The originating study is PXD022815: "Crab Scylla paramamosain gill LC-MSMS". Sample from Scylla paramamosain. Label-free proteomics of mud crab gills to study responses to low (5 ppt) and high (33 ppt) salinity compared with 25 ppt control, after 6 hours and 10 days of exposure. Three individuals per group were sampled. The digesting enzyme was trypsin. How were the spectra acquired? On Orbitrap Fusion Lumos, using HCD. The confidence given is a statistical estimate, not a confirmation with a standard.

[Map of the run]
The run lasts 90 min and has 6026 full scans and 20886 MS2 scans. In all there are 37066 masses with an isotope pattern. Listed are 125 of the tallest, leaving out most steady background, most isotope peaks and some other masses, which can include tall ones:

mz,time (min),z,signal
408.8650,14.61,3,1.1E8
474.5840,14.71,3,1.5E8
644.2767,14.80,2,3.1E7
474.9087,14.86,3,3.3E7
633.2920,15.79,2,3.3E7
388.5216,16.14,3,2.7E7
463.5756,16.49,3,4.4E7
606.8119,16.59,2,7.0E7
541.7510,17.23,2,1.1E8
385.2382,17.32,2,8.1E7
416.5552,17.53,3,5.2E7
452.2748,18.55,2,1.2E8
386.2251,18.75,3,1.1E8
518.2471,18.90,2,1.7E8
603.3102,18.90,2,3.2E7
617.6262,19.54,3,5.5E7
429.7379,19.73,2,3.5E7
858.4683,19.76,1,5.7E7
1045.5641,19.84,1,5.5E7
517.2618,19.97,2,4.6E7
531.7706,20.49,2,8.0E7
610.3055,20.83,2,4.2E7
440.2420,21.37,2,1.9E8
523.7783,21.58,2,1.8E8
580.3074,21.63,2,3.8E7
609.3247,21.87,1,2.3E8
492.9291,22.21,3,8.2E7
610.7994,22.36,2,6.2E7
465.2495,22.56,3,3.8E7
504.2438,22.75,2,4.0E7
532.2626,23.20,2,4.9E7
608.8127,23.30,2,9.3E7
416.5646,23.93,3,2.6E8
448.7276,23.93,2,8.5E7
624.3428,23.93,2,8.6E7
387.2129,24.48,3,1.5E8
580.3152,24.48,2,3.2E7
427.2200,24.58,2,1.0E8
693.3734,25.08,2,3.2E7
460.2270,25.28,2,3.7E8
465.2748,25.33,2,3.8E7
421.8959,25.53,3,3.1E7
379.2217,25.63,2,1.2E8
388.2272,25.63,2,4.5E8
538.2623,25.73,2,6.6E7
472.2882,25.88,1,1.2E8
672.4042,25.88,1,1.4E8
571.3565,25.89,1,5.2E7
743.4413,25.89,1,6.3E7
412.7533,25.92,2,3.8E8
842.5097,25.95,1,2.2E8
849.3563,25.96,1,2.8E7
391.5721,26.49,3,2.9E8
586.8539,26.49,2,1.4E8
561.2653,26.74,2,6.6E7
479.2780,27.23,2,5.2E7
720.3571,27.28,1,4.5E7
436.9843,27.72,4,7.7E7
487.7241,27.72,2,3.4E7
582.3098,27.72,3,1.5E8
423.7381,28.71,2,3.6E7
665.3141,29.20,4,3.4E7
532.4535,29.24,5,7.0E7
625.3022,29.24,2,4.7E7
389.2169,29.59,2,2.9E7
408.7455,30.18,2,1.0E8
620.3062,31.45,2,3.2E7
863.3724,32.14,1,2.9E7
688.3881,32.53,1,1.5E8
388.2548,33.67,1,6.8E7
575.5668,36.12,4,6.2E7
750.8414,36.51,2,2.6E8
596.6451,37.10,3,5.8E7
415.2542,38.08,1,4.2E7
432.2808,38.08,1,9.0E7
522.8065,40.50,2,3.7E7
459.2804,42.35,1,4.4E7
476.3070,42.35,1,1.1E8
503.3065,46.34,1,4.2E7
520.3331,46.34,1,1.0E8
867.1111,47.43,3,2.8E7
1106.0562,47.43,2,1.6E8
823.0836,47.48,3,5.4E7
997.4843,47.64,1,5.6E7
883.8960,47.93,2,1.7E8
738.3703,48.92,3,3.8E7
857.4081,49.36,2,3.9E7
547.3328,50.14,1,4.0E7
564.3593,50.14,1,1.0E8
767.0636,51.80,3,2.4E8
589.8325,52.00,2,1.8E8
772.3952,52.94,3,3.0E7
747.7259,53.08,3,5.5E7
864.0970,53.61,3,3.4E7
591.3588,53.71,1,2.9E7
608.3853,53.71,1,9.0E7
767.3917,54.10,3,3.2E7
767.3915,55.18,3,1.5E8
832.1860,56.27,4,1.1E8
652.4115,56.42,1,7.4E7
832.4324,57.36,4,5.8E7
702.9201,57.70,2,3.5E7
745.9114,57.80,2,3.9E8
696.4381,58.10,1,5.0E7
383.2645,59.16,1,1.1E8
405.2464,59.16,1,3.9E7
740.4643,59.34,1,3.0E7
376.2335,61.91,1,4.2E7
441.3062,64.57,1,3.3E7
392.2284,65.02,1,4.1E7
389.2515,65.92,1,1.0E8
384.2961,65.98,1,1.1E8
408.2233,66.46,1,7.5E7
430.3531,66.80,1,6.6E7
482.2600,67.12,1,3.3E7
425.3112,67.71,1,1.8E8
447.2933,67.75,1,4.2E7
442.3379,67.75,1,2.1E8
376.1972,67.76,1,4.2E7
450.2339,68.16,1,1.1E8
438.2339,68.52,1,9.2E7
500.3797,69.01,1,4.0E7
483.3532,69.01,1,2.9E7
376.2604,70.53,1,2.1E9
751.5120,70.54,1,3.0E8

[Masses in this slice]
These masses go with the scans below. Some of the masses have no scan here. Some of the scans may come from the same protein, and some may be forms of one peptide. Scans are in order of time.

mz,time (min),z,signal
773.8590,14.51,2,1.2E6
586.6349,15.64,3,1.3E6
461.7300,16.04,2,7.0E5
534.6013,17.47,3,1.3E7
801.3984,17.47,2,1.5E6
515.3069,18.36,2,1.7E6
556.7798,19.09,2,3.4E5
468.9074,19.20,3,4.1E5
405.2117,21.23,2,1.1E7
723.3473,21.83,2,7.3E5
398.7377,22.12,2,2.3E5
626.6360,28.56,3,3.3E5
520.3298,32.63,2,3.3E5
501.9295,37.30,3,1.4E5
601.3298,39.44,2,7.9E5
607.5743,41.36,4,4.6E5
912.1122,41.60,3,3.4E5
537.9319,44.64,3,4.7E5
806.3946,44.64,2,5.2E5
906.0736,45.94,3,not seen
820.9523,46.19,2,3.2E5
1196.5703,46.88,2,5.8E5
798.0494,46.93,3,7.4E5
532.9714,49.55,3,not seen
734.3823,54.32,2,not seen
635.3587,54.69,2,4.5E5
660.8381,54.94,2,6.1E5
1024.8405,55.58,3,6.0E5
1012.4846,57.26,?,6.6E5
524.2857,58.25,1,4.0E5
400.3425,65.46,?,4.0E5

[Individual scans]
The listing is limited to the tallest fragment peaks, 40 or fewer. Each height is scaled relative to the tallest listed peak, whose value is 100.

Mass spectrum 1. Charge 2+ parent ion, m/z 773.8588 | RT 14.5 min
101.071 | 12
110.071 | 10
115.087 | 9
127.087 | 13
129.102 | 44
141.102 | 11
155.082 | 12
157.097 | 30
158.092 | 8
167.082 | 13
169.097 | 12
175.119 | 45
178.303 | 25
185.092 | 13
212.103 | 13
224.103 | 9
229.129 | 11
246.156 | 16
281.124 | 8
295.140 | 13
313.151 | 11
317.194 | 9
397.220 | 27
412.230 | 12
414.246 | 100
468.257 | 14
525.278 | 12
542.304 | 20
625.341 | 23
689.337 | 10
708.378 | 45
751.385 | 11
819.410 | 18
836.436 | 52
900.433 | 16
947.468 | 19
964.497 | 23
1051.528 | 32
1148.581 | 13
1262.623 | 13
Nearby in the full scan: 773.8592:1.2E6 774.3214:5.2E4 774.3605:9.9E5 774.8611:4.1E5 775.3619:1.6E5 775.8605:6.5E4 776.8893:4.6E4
Interpreted peaks: y1 (175.119), y2 (246.156), y3 (317.194), y4 (414.246), y5 (542.304), y6 (689.337), b2 (157.097), y1-NH3 (158.092), y2-NH3 (229.129), y4-NH3 (397.220), y5-NH3 (525.278), y6-CH4SO (625.341), y8-CH4SO (900.433), a2 (129.102), GP-CO internal (127.087), PA-CO internal (141.102), GP internal (155.082), PS-H2O internal (167.082), PA internal (169.097), PS internal (185.092), GGP internal (212.103), PSQ-H2O internal (295.140), PSQ internal (313.151), Imm-Q (101.071)
Best candidate: GVGGPSQQM(+15.99)M(+15.99)QPAAR [high]

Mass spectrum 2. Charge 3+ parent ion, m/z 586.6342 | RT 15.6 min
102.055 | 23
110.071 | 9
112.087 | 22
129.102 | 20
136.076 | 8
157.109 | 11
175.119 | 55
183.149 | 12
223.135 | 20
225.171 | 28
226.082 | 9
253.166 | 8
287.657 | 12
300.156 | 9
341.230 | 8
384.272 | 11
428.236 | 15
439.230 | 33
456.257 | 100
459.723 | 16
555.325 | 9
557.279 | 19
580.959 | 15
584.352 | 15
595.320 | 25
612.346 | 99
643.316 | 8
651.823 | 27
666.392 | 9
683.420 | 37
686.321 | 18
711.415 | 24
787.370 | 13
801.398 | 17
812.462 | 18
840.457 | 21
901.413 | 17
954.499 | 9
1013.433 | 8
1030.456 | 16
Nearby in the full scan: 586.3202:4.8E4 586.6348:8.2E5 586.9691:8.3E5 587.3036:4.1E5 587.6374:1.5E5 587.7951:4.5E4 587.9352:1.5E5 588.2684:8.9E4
Interpreted peaks: y1 (175.119), y3++ (223.135), y4++ (287.657), y7++ (459.723), y11++ (651.823), y14++ (801.398), b3 (341.230), b4 (456.257), b5 (555.325), b6 (612.346), b7 (711.415), b8 (840.457), b9 (954.499), y1-H2O (157.109), y3-NH3 (428.236), y4-NH3 (557.279), y5-NH3 (686.321), y6-NH3 (787.370), y7-NH3 (901.413), y8-NH3 (1030.456), y11-NH3++ (643.316), b2-NH3 (253.166), b4-NH3 (439.230), b6-NH3 (595.320), a6 (584.352), a7 (683.420), a8 (812.462), prec-NH3+++ (580.959), LAD internal (300.156), Imm-E (102.055), Imm-R-NH3 (112.087)
Best candidate: RLADVGVENTEENRR [high]

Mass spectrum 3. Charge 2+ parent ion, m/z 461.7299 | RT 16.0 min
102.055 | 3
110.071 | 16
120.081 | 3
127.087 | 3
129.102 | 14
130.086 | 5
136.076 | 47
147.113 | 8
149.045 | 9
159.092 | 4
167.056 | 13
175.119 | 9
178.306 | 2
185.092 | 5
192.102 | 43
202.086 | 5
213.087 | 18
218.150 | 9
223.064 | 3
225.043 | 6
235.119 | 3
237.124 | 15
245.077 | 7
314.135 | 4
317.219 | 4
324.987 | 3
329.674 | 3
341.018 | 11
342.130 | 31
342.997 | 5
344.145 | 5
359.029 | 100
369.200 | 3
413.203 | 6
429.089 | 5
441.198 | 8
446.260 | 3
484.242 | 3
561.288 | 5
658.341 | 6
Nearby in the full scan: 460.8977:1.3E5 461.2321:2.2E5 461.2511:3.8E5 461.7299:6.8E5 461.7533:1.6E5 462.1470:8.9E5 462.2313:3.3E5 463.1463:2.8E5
Interpreted peaks: y1 (147.113), y2 (218.150), y3 (317.219), y4 (446.260), y5 (561.288), y6 (658.341), y6++ (329.674), y1-H2O (129.102), y1-NH3 (130.086), a2 (237.124), TPD internal (314.135), PDE internal (342.130), DEV internal (344.145), PDEV internal (441.198), Imm-E (102.055), Imm-Y (136.076)
Best candidate: YTPDEVAK [high]

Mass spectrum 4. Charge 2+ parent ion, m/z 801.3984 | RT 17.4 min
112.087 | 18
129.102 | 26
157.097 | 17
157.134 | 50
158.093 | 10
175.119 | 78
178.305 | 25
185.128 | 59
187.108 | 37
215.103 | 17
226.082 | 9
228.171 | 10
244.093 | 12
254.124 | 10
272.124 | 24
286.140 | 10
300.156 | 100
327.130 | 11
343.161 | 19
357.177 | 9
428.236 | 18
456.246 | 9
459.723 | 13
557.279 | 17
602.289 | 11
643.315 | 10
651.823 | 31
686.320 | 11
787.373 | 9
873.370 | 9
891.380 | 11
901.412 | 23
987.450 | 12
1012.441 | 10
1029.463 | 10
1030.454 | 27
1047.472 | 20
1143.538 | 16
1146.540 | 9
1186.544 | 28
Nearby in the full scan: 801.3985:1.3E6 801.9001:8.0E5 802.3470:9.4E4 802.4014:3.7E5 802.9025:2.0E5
Against scan 2, the neutral mass is about 156.10 Da lighter. The peaks in common include scan 2's y1, y7++ and y11++. Shifted by that mass: scan 2's b3 to 185.128 (b2 here), b4 to 300.156 (b3 here), b6 to 456.246 (b5 here).
Interpreted peaks: y1 (175.119), y7++ (459.723), y8 (1047.472), y9 (1146.540), y10++ (602.289), y11++ (651.823), b2 (185.128), b3 (300.156), b5 (456.246), y1-NH3 (158.093), y3-NH3 (428.236), y4-NH3 (557.279), y5-NH3 (686.320), y6-NH3 (787.373), y7-NH3 (901.412), y8-H2O (1029.463), y8-NH3 (1030.454), y10-NH3 (1186.544), y11-NH3++ (643.315), a2 (157.134), VG-CO internal (129.102), VG internal (157.097), DV-CO internal (187.108), DV internal (215.103), EN-H2O internal (226.082), EN internal (244.093), DVG internal (272.124), ADV internal (286.140), VEN internal (343.161), Imm-R-NH3 (112.087)
Best candidate: LADVGVENTEENRR [high]

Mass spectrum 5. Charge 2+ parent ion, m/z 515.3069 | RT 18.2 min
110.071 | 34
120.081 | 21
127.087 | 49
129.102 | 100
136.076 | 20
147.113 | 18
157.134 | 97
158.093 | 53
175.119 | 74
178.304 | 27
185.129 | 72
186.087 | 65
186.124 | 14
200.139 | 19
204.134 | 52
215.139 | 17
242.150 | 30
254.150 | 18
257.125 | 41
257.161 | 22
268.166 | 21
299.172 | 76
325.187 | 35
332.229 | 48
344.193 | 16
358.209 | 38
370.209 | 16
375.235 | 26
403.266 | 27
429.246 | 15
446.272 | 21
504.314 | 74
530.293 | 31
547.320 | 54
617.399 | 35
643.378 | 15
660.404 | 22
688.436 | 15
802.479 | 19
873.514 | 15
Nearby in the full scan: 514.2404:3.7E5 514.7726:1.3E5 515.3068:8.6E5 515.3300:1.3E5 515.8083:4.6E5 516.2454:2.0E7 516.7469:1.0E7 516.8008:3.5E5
Interpreted peaks: y1 (147.113), y2 (204.134), y3 (375.235), y4 (446.272), y5 (547.320), y6 (660.404), b2 (185.129), b3 (299.172), b4 (370.209), y1-H2O (129.102), y2-H2O (186.124), y3-NH3 (358.209), y4-NH3 (429.246), y5-NH3 (530.293), y6-NH3 (643.378), a2 (157.134), ANA internal (257.125), TAK(+43.01) internal (344.193)
Best candidate: IANAITAK(+43.01)GK [fairly high]

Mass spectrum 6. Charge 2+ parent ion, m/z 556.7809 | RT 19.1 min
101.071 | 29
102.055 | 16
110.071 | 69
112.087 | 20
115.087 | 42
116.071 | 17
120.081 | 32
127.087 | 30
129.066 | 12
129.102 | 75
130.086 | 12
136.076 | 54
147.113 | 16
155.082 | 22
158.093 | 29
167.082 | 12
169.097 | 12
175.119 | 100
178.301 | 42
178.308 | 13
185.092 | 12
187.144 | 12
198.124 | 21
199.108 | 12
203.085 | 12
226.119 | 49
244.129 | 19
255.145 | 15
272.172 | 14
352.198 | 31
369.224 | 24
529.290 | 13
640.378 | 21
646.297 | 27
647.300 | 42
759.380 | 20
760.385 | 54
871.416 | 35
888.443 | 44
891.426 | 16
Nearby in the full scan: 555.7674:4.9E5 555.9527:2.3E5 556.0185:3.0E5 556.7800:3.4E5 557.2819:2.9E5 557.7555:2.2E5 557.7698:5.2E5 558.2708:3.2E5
Interpreted peaks: y1 (175.119), y2 (272.172), y3 (369.224), y5 (646.297), y6 (759.380), b2 (129.066), b3 (226.119), y1-NH3 (158.093), y2-NH3 (255.145), y3-NH3 (352.198), a2 (101.071), a3 (198.124), Imm-R-NH3 (112.087)
Best candidate: AGPQLNM(+31.99)PPR [fairly high]

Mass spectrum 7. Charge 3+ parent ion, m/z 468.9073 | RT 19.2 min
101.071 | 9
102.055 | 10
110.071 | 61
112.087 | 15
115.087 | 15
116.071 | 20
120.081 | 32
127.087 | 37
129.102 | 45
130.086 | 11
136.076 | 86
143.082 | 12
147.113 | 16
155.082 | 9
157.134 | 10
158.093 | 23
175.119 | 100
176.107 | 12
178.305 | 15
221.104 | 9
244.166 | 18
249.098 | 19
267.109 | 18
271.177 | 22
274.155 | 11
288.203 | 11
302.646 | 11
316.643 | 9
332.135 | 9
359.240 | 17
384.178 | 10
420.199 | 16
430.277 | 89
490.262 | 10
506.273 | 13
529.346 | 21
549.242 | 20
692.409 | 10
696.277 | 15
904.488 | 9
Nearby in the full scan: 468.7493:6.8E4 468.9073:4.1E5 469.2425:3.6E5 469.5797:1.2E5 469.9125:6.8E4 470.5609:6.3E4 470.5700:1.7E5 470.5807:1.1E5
Interpreted peaks: y1 (175.119), y2 (288.203), y3 (359.240), y4 (430.277), y5 (529.346), y6 (692.409), y1-NH3 (158.093), y2-NH3 (271.177), y8-CH4SO (904.488), b3-NH3 (420.199), b4-NH3 (549.242), b5-NH3 (696.277), AA-CO internal (115.087), AA internal (143.082), HE-H2O internal (249.098), HE internal (267.109), Imm-Q (101.071), Imm-E (102.055), Imm-H (110.071), Imm-R-NH3 (112.087), Imm-Y (136.076)
Best candidate: K(+43.01)QHEM(+15.99)YVAALR [medium]; else (+43.01)-KQHEM(+15.99)YVAALR [very low]
The peaks do not settle the modification site.

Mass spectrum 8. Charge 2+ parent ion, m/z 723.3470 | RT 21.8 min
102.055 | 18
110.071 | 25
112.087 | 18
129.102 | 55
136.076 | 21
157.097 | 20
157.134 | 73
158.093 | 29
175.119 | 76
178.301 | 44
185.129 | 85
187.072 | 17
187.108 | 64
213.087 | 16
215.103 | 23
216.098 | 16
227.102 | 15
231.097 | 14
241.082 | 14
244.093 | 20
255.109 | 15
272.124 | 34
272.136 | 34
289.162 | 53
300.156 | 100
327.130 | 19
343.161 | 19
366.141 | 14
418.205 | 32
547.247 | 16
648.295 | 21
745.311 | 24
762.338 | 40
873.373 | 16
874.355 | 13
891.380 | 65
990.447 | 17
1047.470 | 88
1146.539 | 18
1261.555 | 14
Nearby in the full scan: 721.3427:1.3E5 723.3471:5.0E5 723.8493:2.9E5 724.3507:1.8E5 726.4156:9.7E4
Compared with scan 4, the neutral mass is about 156.10 Da lighter. The peaks in common include that scan's b2, b3 and y1. Shifted by that mass: scan 4's y8 to 891.380 (y7 here), y9 to 990.447 (y8 here).
Interpreted peaks: y1 (175.119), y2 (289.162), y3 (418.205), y4 (547.247), y5 (648.295), y6 (762.338), y7 (891.380), y8 (990.447), y9 (1047.470), y10 (1146.539), y11 (1261.555), b2 (185.129), b3 (300.156), y1-NH3 (158.093), y2-NH3 (272.136), y6-NH3 (745.311), y7-H2O (873.373), y7-NH3 (874.355), a2 (157.134), VG-CO internal (129.102), VG internal (157.097), AD internal (187.072), DV-CO internal (187.108), TE-H2O internal (213.087), DV internal (215.103), NT internal (216.098), TE internal (231.097), EN internal (244.093), DVG internal (272.124), VEN internal (343.161), Imm-E (102.055), Imm-R-NH3 (112.087)
Best candidate: LADVGVENTEENR [high]

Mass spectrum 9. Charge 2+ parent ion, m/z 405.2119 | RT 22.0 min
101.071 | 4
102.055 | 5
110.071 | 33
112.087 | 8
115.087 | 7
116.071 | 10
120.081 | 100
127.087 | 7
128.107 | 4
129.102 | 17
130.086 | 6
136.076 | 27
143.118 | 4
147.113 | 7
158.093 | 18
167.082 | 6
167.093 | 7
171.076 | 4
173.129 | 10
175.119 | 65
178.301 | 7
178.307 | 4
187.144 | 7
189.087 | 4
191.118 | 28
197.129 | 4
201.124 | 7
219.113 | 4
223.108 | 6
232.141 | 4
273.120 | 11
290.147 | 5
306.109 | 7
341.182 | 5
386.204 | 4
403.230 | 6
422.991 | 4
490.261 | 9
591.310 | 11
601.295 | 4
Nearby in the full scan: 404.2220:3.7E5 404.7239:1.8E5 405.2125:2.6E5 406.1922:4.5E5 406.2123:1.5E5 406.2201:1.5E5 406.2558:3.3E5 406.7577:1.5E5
Interpreted peaks: y1 (175.119), y2 (290.147), y3 (403.230), y4 (490.261), y5 (591.310), b2 (219.113), y1-NH3 (158.093), y2-NH3 (273.120), y3-NH3 (386.204), a2 (191.118), TS-H2O internal (171.076), SL-CO internal (173.129), TS internal (189.087), SL internal (201.124), Imm-R-NH3 (112.087), Imm-F (120.081)
Best candidate: AFTSLDR [fairly high]

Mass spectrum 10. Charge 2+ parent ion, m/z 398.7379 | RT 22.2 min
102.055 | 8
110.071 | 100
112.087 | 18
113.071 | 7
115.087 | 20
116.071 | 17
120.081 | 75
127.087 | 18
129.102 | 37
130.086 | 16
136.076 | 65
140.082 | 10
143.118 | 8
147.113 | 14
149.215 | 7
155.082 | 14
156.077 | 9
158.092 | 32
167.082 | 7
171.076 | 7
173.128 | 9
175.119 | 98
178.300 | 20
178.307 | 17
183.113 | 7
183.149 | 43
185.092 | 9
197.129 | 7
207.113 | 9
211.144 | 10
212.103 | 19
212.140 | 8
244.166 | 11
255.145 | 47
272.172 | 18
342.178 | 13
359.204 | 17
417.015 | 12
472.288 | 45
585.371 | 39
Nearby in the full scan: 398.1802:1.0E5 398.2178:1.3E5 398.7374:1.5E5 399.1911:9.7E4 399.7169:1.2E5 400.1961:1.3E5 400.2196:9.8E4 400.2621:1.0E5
Interpreted peaks: y1 (175.119), y2 (272.172), y3 (359.204), y4 (472.288), y5 (585.371), b3 (212.103), y1-NH3 (158.092), y2-NH3 (255.145), y3-NH3 (342.178), Imm-R-NH3 (112.087)
Best candidate: GGPLLSPR [fairly high]

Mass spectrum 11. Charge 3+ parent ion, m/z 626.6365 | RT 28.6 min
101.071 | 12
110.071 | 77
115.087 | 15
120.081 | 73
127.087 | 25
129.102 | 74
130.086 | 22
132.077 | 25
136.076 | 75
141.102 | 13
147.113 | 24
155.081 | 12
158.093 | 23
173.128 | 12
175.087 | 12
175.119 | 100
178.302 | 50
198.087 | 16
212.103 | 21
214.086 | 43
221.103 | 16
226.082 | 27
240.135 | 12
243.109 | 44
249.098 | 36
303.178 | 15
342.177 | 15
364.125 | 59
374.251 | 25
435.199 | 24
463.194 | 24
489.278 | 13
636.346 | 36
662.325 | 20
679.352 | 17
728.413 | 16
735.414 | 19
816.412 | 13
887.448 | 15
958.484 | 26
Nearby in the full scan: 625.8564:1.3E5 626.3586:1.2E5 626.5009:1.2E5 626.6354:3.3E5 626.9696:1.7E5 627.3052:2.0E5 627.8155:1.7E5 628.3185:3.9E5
Interpreted peaks: no assignments
Best candidate: no peptide assigned

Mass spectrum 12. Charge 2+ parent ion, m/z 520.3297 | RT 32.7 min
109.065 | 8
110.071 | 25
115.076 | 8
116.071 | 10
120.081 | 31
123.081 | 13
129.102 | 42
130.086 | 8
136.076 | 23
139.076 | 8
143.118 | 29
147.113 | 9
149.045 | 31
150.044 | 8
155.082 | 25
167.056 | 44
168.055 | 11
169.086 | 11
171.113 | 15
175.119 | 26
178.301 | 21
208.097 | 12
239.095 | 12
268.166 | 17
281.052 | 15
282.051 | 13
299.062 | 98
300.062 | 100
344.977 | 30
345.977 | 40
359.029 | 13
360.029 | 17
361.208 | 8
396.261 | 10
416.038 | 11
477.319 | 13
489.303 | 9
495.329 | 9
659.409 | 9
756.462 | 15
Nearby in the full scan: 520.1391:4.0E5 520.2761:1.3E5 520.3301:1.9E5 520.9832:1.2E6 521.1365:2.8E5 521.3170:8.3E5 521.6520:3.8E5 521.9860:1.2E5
Interpreted peaks: y1 (147.113), y3 (361.208), y4 (489.303), y6 (659.409), y7 (756.462), b2 (171.113), y1-H2O (129.102), y1-NH3 (130.086), a2 (143.118)
Best candidate: GIIPGIKVDK [fairly high]

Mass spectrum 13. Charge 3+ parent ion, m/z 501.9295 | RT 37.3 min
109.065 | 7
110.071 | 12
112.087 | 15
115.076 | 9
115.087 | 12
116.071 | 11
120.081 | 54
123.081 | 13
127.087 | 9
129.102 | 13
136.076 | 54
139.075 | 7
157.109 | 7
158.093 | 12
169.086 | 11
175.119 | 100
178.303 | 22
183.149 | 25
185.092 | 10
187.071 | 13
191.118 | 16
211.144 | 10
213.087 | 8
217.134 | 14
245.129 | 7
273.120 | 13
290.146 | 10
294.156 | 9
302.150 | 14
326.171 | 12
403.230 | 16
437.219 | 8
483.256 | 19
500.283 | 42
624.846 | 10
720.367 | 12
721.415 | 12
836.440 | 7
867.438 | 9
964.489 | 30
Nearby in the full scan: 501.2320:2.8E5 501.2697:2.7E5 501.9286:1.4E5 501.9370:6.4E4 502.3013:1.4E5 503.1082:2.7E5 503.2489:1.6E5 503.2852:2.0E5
Interpreted peaks: no assignments
Best candidate: unassigned

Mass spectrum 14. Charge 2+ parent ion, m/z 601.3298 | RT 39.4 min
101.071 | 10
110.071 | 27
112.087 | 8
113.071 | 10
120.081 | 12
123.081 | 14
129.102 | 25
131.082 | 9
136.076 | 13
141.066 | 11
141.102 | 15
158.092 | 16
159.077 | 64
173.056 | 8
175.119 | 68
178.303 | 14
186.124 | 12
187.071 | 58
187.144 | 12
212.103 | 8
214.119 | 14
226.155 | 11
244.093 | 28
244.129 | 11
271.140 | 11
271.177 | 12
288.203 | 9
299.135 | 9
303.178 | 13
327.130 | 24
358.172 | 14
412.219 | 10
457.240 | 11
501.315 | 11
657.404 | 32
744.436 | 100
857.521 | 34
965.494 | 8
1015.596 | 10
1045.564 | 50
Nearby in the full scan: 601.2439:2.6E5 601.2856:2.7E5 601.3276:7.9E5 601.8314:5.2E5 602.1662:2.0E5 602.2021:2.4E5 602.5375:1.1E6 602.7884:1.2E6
Interpreted peaks: y1 (175.119), y2 (288.203), y4 (501.315), y6 (657.404), y7 (744.436), y8 (857.521), y10 (1015.596), b2 (187.071), b3 (244.093), y1-NH3 (158.092), y2-NH3 (271.177), b4-H2O (327.130), a2 (159.077), VN-CO internal (186.124), VN internal (214.119), SGV internal (244.129), GVN internal (271.140), SGVN internal (358.172), Imm-R-NH3 (112.087)
Best candidate: DAGTISGVNVLR [high]

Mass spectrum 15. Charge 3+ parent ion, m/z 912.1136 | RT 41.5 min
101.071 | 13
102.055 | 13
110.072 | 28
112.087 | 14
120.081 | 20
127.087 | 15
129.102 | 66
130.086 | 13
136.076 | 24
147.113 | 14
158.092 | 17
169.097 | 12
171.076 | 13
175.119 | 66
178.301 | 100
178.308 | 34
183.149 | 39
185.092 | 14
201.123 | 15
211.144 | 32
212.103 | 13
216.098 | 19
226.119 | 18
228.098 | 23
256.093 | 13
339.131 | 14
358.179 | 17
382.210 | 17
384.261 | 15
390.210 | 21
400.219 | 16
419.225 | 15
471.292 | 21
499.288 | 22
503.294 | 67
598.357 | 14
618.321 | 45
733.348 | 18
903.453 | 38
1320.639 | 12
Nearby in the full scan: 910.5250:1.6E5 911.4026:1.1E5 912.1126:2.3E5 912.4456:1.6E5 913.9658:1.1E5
Interpreted peaks: y1 (175.119), y3 (390.210), y4 (503.294), y5 (618.321), y6 (733.348), y8 (903.453), y12 (1320.639), b4 (400.219), b5 (499.288), b6 (598.357), y1-NH3 (158.092), b4-H2O (382.210), a5 (471.292), PLM(+15.99) internal (358.179), KGVV internal (384.261), Imm-Q (101.071), Imm-E (102.055), Imm-R-NH3 (112.087)
Best candidate: VDKGVVPLM(+15.99)GSEGESTTQGLDDLSQR [fairly high]

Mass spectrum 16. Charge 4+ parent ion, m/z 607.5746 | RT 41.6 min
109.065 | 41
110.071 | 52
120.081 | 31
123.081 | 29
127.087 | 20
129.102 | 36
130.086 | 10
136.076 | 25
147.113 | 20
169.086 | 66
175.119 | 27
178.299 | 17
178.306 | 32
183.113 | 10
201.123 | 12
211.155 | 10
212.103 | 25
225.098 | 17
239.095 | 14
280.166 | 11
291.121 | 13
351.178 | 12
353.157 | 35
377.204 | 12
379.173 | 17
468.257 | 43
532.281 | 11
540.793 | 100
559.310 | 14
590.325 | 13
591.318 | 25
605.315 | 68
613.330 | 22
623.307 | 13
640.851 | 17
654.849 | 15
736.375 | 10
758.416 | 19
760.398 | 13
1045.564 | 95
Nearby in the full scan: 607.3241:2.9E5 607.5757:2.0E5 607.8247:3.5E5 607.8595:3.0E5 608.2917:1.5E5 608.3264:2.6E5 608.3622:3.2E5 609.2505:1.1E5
Interpreted peaks: no assignments
Best candidate: no peptide assigned

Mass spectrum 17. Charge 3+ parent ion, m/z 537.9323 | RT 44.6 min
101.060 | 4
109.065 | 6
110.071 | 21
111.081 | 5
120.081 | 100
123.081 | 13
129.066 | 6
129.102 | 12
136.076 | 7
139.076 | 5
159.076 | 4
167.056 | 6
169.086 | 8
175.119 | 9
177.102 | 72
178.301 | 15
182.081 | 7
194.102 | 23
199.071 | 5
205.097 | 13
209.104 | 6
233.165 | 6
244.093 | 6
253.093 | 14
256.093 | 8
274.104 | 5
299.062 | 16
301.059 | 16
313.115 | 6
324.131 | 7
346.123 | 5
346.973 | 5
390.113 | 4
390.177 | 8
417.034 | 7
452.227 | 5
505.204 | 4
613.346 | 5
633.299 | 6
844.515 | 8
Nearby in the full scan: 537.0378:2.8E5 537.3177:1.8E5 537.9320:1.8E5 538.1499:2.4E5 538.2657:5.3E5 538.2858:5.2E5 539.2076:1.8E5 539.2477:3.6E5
Interpreted peaks: y1 (182.081), y3 (390.177), y4 (505.204), y5 (633.299), b2 (205.097), a2 (177.102), AG internal (129.066), TG internal (159.076), HA internal (209.104), AGD internal (244.093), DH internal (253.093), GDT-H2O internal (256.093), GDT internal (274.104), DHA internal (324.131), KDHA internal (452.227), Imm-H (110.071), Imm-F (120.081), Imm-Y (136.076)
Best candidate: GFAGDTGLFIKDHAY [fairly high]

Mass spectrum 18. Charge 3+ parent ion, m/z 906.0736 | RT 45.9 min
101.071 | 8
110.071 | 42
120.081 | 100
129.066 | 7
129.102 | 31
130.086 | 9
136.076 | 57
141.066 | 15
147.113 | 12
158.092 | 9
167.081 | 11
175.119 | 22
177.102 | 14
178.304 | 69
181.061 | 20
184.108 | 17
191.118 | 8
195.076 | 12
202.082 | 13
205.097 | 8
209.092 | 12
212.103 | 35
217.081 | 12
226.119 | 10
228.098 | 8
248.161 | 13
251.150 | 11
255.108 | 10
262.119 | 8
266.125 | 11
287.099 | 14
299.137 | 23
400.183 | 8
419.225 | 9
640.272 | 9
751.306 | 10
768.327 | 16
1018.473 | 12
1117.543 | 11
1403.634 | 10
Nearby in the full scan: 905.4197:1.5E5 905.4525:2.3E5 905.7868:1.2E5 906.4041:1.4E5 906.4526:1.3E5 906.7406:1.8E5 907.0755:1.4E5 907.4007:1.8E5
Interpreted peaks: y1 (175.119), y5 (640.272), y6 (768.327), y8 (1018.473), y9 (1117.543), y12 (1403.634), b2 (129.066), y1-NH3 (158.092), y6-NH3 (751.306), a2 (101.071), GF-CO internal (177.102), NP-CO internal (184.108), NS internal (202.082), GF internal (205.097), NP internal (212.103), SE internal (217.081), LH internal (251.150), GFG internal (262.119), HQ internal (266.125), GND internal (287.099), PNS internal (299.137), LGND internal (400.183), Imm-H (110.071), Imm-F (120.081), Imm-Y (136.076)
Best candidate: AGFGNPNSEYYLGNDVLHQM(+31.99)TNSR [very low]

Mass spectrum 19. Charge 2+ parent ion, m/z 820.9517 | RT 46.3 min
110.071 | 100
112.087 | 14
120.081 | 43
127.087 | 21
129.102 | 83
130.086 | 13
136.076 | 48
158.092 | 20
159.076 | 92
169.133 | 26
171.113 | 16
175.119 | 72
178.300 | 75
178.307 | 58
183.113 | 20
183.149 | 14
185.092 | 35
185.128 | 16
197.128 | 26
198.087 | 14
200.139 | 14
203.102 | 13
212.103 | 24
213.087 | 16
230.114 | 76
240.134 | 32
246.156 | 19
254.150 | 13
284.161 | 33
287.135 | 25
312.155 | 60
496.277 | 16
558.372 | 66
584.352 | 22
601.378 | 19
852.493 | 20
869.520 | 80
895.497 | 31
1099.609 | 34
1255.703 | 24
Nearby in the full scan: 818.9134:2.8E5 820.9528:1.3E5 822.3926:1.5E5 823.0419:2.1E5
Interpreted peaks: no assignments
Best candidate: none found

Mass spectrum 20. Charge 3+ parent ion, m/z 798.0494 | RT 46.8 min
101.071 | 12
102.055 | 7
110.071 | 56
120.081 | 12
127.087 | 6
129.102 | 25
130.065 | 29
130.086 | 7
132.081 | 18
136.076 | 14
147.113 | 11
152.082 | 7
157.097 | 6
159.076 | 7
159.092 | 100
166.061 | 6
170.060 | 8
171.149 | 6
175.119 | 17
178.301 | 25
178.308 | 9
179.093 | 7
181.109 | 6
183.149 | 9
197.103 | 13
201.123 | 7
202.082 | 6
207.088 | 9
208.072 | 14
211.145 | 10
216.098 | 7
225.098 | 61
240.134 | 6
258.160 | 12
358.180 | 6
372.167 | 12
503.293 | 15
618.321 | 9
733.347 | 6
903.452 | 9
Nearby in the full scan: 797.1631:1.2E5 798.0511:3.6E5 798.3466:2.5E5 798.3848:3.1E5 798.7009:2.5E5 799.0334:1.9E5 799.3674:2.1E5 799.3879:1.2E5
Compared with scan 15, the neutral mass is about 342.19 Da lighter. Shared peaks include scan 15's y1, y4, y5, y6 and y8. Shifted by that mass: scan 15's b5 to 157.097 (b2 here).
Interpreted peaks: y1 (175.119), y4 (503.293), y5 (618.321), y6 (733.347), y8 (903.452), b2 (157.097), a2 (129.102), Imm-Q (101.071), Imm-E (102.055)
Best candidate: GVVPLM(+15.99)GSEGESTTQGLDDLSQR [fairly high]

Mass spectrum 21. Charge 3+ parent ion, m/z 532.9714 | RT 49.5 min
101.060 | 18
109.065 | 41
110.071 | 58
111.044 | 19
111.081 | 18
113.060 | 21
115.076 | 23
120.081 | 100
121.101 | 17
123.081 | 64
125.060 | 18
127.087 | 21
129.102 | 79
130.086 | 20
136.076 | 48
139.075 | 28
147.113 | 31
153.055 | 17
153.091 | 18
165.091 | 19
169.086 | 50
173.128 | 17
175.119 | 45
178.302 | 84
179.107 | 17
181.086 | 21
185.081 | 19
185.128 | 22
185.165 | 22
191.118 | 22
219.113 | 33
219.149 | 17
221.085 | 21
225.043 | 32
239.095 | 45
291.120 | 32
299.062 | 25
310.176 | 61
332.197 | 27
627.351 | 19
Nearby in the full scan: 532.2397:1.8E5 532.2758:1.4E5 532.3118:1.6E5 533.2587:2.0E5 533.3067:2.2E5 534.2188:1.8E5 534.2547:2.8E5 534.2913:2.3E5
Interpreted peaks: y1 (147.113), y2 (310.176), y5 (627.351), y1-H2O (129.102), y1-NH3 (130.086), LAF internal (332.197), Imm-F (120.081), Imm-Y (136.076)
Best candidate: AQKVTETVLAFVYK [low]

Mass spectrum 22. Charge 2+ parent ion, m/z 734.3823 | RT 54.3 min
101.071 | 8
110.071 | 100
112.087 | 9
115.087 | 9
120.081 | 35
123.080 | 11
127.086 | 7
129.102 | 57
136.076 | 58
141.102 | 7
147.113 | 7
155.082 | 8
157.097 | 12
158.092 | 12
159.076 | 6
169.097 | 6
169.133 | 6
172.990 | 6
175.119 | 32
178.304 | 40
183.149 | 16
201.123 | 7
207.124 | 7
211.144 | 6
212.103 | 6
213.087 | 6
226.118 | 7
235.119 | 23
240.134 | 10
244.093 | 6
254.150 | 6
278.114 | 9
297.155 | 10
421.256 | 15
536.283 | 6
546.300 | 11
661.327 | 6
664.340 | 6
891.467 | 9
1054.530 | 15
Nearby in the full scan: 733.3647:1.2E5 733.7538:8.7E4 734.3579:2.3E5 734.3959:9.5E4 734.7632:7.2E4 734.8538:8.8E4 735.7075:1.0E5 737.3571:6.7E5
Interpreted peaks: y1 (175.119), y3 (421.256), y4 (536.283), y5 (664.340), y7 (891.467), y8 (1054.530), b2 (157.097), y1-NH3 (158.092), b4-H2O (297.155), a2 (129.102), GT internal (159.076), TV internal (201.123), QD internal (244.093), YN internal (278.114), Imm-Q (101.071), Imm-R-NH3 (112.087), Imm-F (120.081), Imm-Y (136.076)
Best candidate: GVGTVYNLQDFVR [high]

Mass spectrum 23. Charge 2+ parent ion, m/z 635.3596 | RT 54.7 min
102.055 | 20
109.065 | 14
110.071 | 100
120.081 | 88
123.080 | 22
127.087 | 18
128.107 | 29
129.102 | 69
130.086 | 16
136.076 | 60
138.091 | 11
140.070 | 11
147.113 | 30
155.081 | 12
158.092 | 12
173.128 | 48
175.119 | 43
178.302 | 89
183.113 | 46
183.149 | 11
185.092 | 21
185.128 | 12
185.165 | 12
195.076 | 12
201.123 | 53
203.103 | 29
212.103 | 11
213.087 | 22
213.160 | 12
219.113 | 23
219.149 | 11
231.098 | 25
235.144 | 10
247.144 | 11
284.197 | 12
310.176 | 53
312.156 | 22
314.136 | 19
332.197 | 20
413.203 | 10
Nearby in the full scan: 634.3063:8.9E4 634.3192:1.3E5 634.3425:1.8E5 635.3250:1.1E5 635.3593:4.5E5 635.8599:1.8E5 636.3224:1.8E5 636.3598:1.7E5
Interpreted peaks: y1 (147.113), y2 (310.176), b2 (201.123), y1-H2O (129.102), y1-NH3 (130.086), b2-H2O (183.113), b3-H2O (312.156), b4-H2O (413.203), a2 (173.128), VLA internal (284.197), LAF internal (332.197), Imm-E (102.055), Imm-F (120.081), Imm-Y (136.076)
Best candidate: VTETVLAFVYK [fairly high]

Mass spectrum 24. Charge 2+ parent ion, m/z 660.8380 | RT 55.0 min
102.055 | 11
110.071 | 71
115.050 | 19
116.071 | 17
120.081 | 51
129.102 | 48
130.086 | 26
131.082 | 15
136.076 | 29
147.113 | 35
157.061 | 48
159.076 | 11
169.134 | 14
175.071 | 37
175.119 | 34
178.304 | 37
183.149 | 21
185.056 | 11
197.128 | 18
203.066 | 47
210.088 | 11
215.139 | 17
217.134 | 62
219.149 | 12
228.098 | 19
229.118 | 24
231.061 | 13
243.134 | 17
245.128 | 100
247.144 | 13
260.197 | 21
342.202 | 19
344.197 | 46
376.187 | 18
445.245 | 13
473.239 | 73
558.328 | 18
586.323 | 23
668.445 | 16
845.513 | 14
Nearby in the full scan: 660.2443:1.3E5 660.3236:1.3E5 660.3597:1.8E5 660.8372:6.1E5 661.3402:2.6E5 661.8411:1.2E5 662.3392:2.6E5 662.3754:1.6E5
Interpreted peaks: y1 (147.113), y2 (260.197), y7 (845.513), b2 (203.066), y1-H2O (129.102), y1-NH3 (130.086), b2-H2O (185.056), a2 (175.071), VEL internal (342.202), PFV internal (344.197), FVE internal (376.187), TPFV internal (445.245), PFVE internal (473.239), PFVEL internal (586.323), Imm-E (102.055), Imm-F (120.081)
Best candidate: SDDGTPFVELIK [fairly high]

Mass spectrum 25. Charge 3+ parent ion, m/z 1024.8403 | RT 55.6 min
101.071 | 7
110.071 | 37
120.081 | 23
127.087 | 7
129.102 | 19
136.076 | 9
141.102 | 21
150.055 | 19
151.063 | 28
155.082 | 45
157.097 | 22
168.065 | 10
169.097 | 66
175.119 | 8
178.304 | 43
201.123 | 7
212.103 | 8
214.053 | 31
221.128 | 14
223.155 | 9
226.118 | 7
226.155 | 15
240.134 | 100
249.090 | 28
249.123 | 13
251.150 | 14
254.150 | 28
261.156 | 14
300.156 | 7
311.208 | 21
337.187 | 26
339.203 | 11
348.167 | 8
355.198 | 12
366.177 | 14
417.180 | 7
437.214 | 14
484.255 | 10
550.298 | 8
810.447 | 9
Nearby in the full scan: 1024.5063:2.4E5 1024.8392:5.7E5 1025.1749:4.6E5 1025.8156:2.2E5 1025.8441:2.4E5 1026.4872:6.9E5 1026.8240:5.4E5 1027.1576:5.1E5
Interpreted peaks: y2 (261.156), y7 (810.447), b2 (249.090), b4 (417.180), y1-H2O (129.102), Imm-Q (101.071), Imm-H (110.071), Imm-F (120.081)
Best candidate: TM(+15.99)PAAVPGVTFLSGGQSEEEASVHLDAINK via the M+1 peak [low]

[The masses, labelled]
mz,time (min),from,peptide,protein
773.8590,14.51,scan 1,GVGGPSQQM(+15.99)M(+15.99)QPAAR,Sm protein B (A0AAW0U874)
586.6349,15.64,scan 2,RLADVGVENTEENRR,Fructose-bisphosphate aldolase (A0AAW0UZ95)
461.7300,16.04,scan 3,YTPDEVAK,Fructose-bisphosphate aldolase (A0AAW0UZ95)
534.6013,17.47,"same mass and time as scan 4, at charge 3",LADVGVENTEENRR,Fructose-bisphosphate aldolase (A0AAW0UZ95)
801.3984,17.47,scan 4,LADVGVENTEENRR,Fructose-bisphosphate aldolase (A0AAW0UZ95)
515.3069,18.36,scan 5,IANAITAK(+43.01)GK,Fructose-bisphosphate aldolase (A0AAW0UZ95)
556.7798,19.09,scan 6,AGPQLNM(+31.99)PPR,Sm protein B (A0AAW0U874)
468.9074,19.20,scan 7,K(+43.01)QHEM(+15.99)YVAALR (site uncertain),Dimethylargininase (A0AAW0TI01)
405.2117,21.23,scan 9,AFTSLDR,Fibrinogen C-terminal domain-containing protein (A0AAW0T5P5)
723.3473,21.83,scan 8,LADVGVENTEENR,Fructose-bisphosphate aldolase (A0AAW0UZ95)
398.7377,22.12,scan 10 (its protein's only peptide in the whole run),GGPLLSPR,Carboxylic ester hydrolase (A0AAW0SDH9) (rests on one peptide)
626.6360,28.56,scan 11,unknown,-
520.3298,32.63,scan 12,GIIPGIKVDK,Fructose-bisphosphate aldolase (A0AAW0UZ95)
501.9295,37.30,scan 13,unknown,-
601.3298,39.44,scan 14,DAGTISGVNVLR,Heat shock 70 kDa protein cognate 4 (A0AAW0SHK9)
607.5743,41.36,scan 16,unknown,-
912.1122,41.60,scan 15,VDKGVVPLM(+15.99)GSEGESTTQGLDDLSQR,Fructose-bisphosphate aldolase (A0AAW0UZ95)
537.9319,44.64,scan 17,GFAGDTGLFIKDHAY,Fructose-bisphosphate aldolase (A0AAW0UZ95)
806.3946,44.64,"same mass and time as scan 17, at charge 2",GFAGDTGLFIKDHAY,Fructose-bisphosphate aldolase (A0AAW0UZ95)
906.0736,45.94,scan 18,AGFGNPNSEYYLGNDVLHQM(+31.99)TNSR (only a guess),"Fibrinogen C-terminal domain-containing protein (A0AAW0T5P5), if the peptide is right"
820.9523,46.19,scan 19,unknown,-
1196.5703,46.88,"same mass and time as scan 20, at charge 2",GVVPLM(+15.99)GSEGESTTQGLDDLSQR,Fructose-bisphosphate aldolase (A0AAW0UZ95)
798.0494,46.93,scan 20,GVVPLM(+15.99)GSEGESTTQGLDDLSQR,Fructose-bisphosphate aldolase (A0AAW0UZ95)
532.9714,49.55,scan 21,AQKVTETVLAFVYK (uncertain),"Fructose-bisphosphate aldolase (A0AAW0UZ95), if the peptide is right"
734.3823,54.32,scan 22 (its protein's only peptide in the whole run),GVGTVYNLQDFVR,Protein N-terminal glutamine amidohydrolase (A0AAW0SY99) (rests on one peptide)
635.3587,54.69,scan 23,VTETVLAFVYK,Fructose-bisphosphate aldolase (A0AAW0UZ95)
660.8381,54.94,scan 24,SDDGTPFVELIK,Fructose-bisphosphate aldolase (A0AAW0UZ95)
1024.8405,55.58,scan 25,TM(+15.99)PAAVPGVTFLSGGQSEEEASVHLDAINK via the M+1 peak (uncertain),"Fructose-bisphosphate aldolase (A0AAW0UZ95), if the peptide is right"
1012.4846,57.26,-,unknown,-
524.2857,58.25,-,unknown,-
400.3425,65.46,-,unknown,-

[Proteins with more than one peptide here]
- Scans 1 and 6: 2 peptides of Sm protein B (O3P69_005576, A0AAW0U874). These scans cover residues 228-252 of its 295 residues.
- Scans 2, 3, 4, 5, 8, 12, 15, 17, 20, 23 and 24: 11 peptides of Fructose-bisphosphate aldolase (O3P69_001660, A0AAW0UZ95). These scans cover residues 19-28, 43-57, 88-99, 102-134, 205-215, 244-251 and 351-365 of its 365 residues. Scans 21 and 25 may belong here too.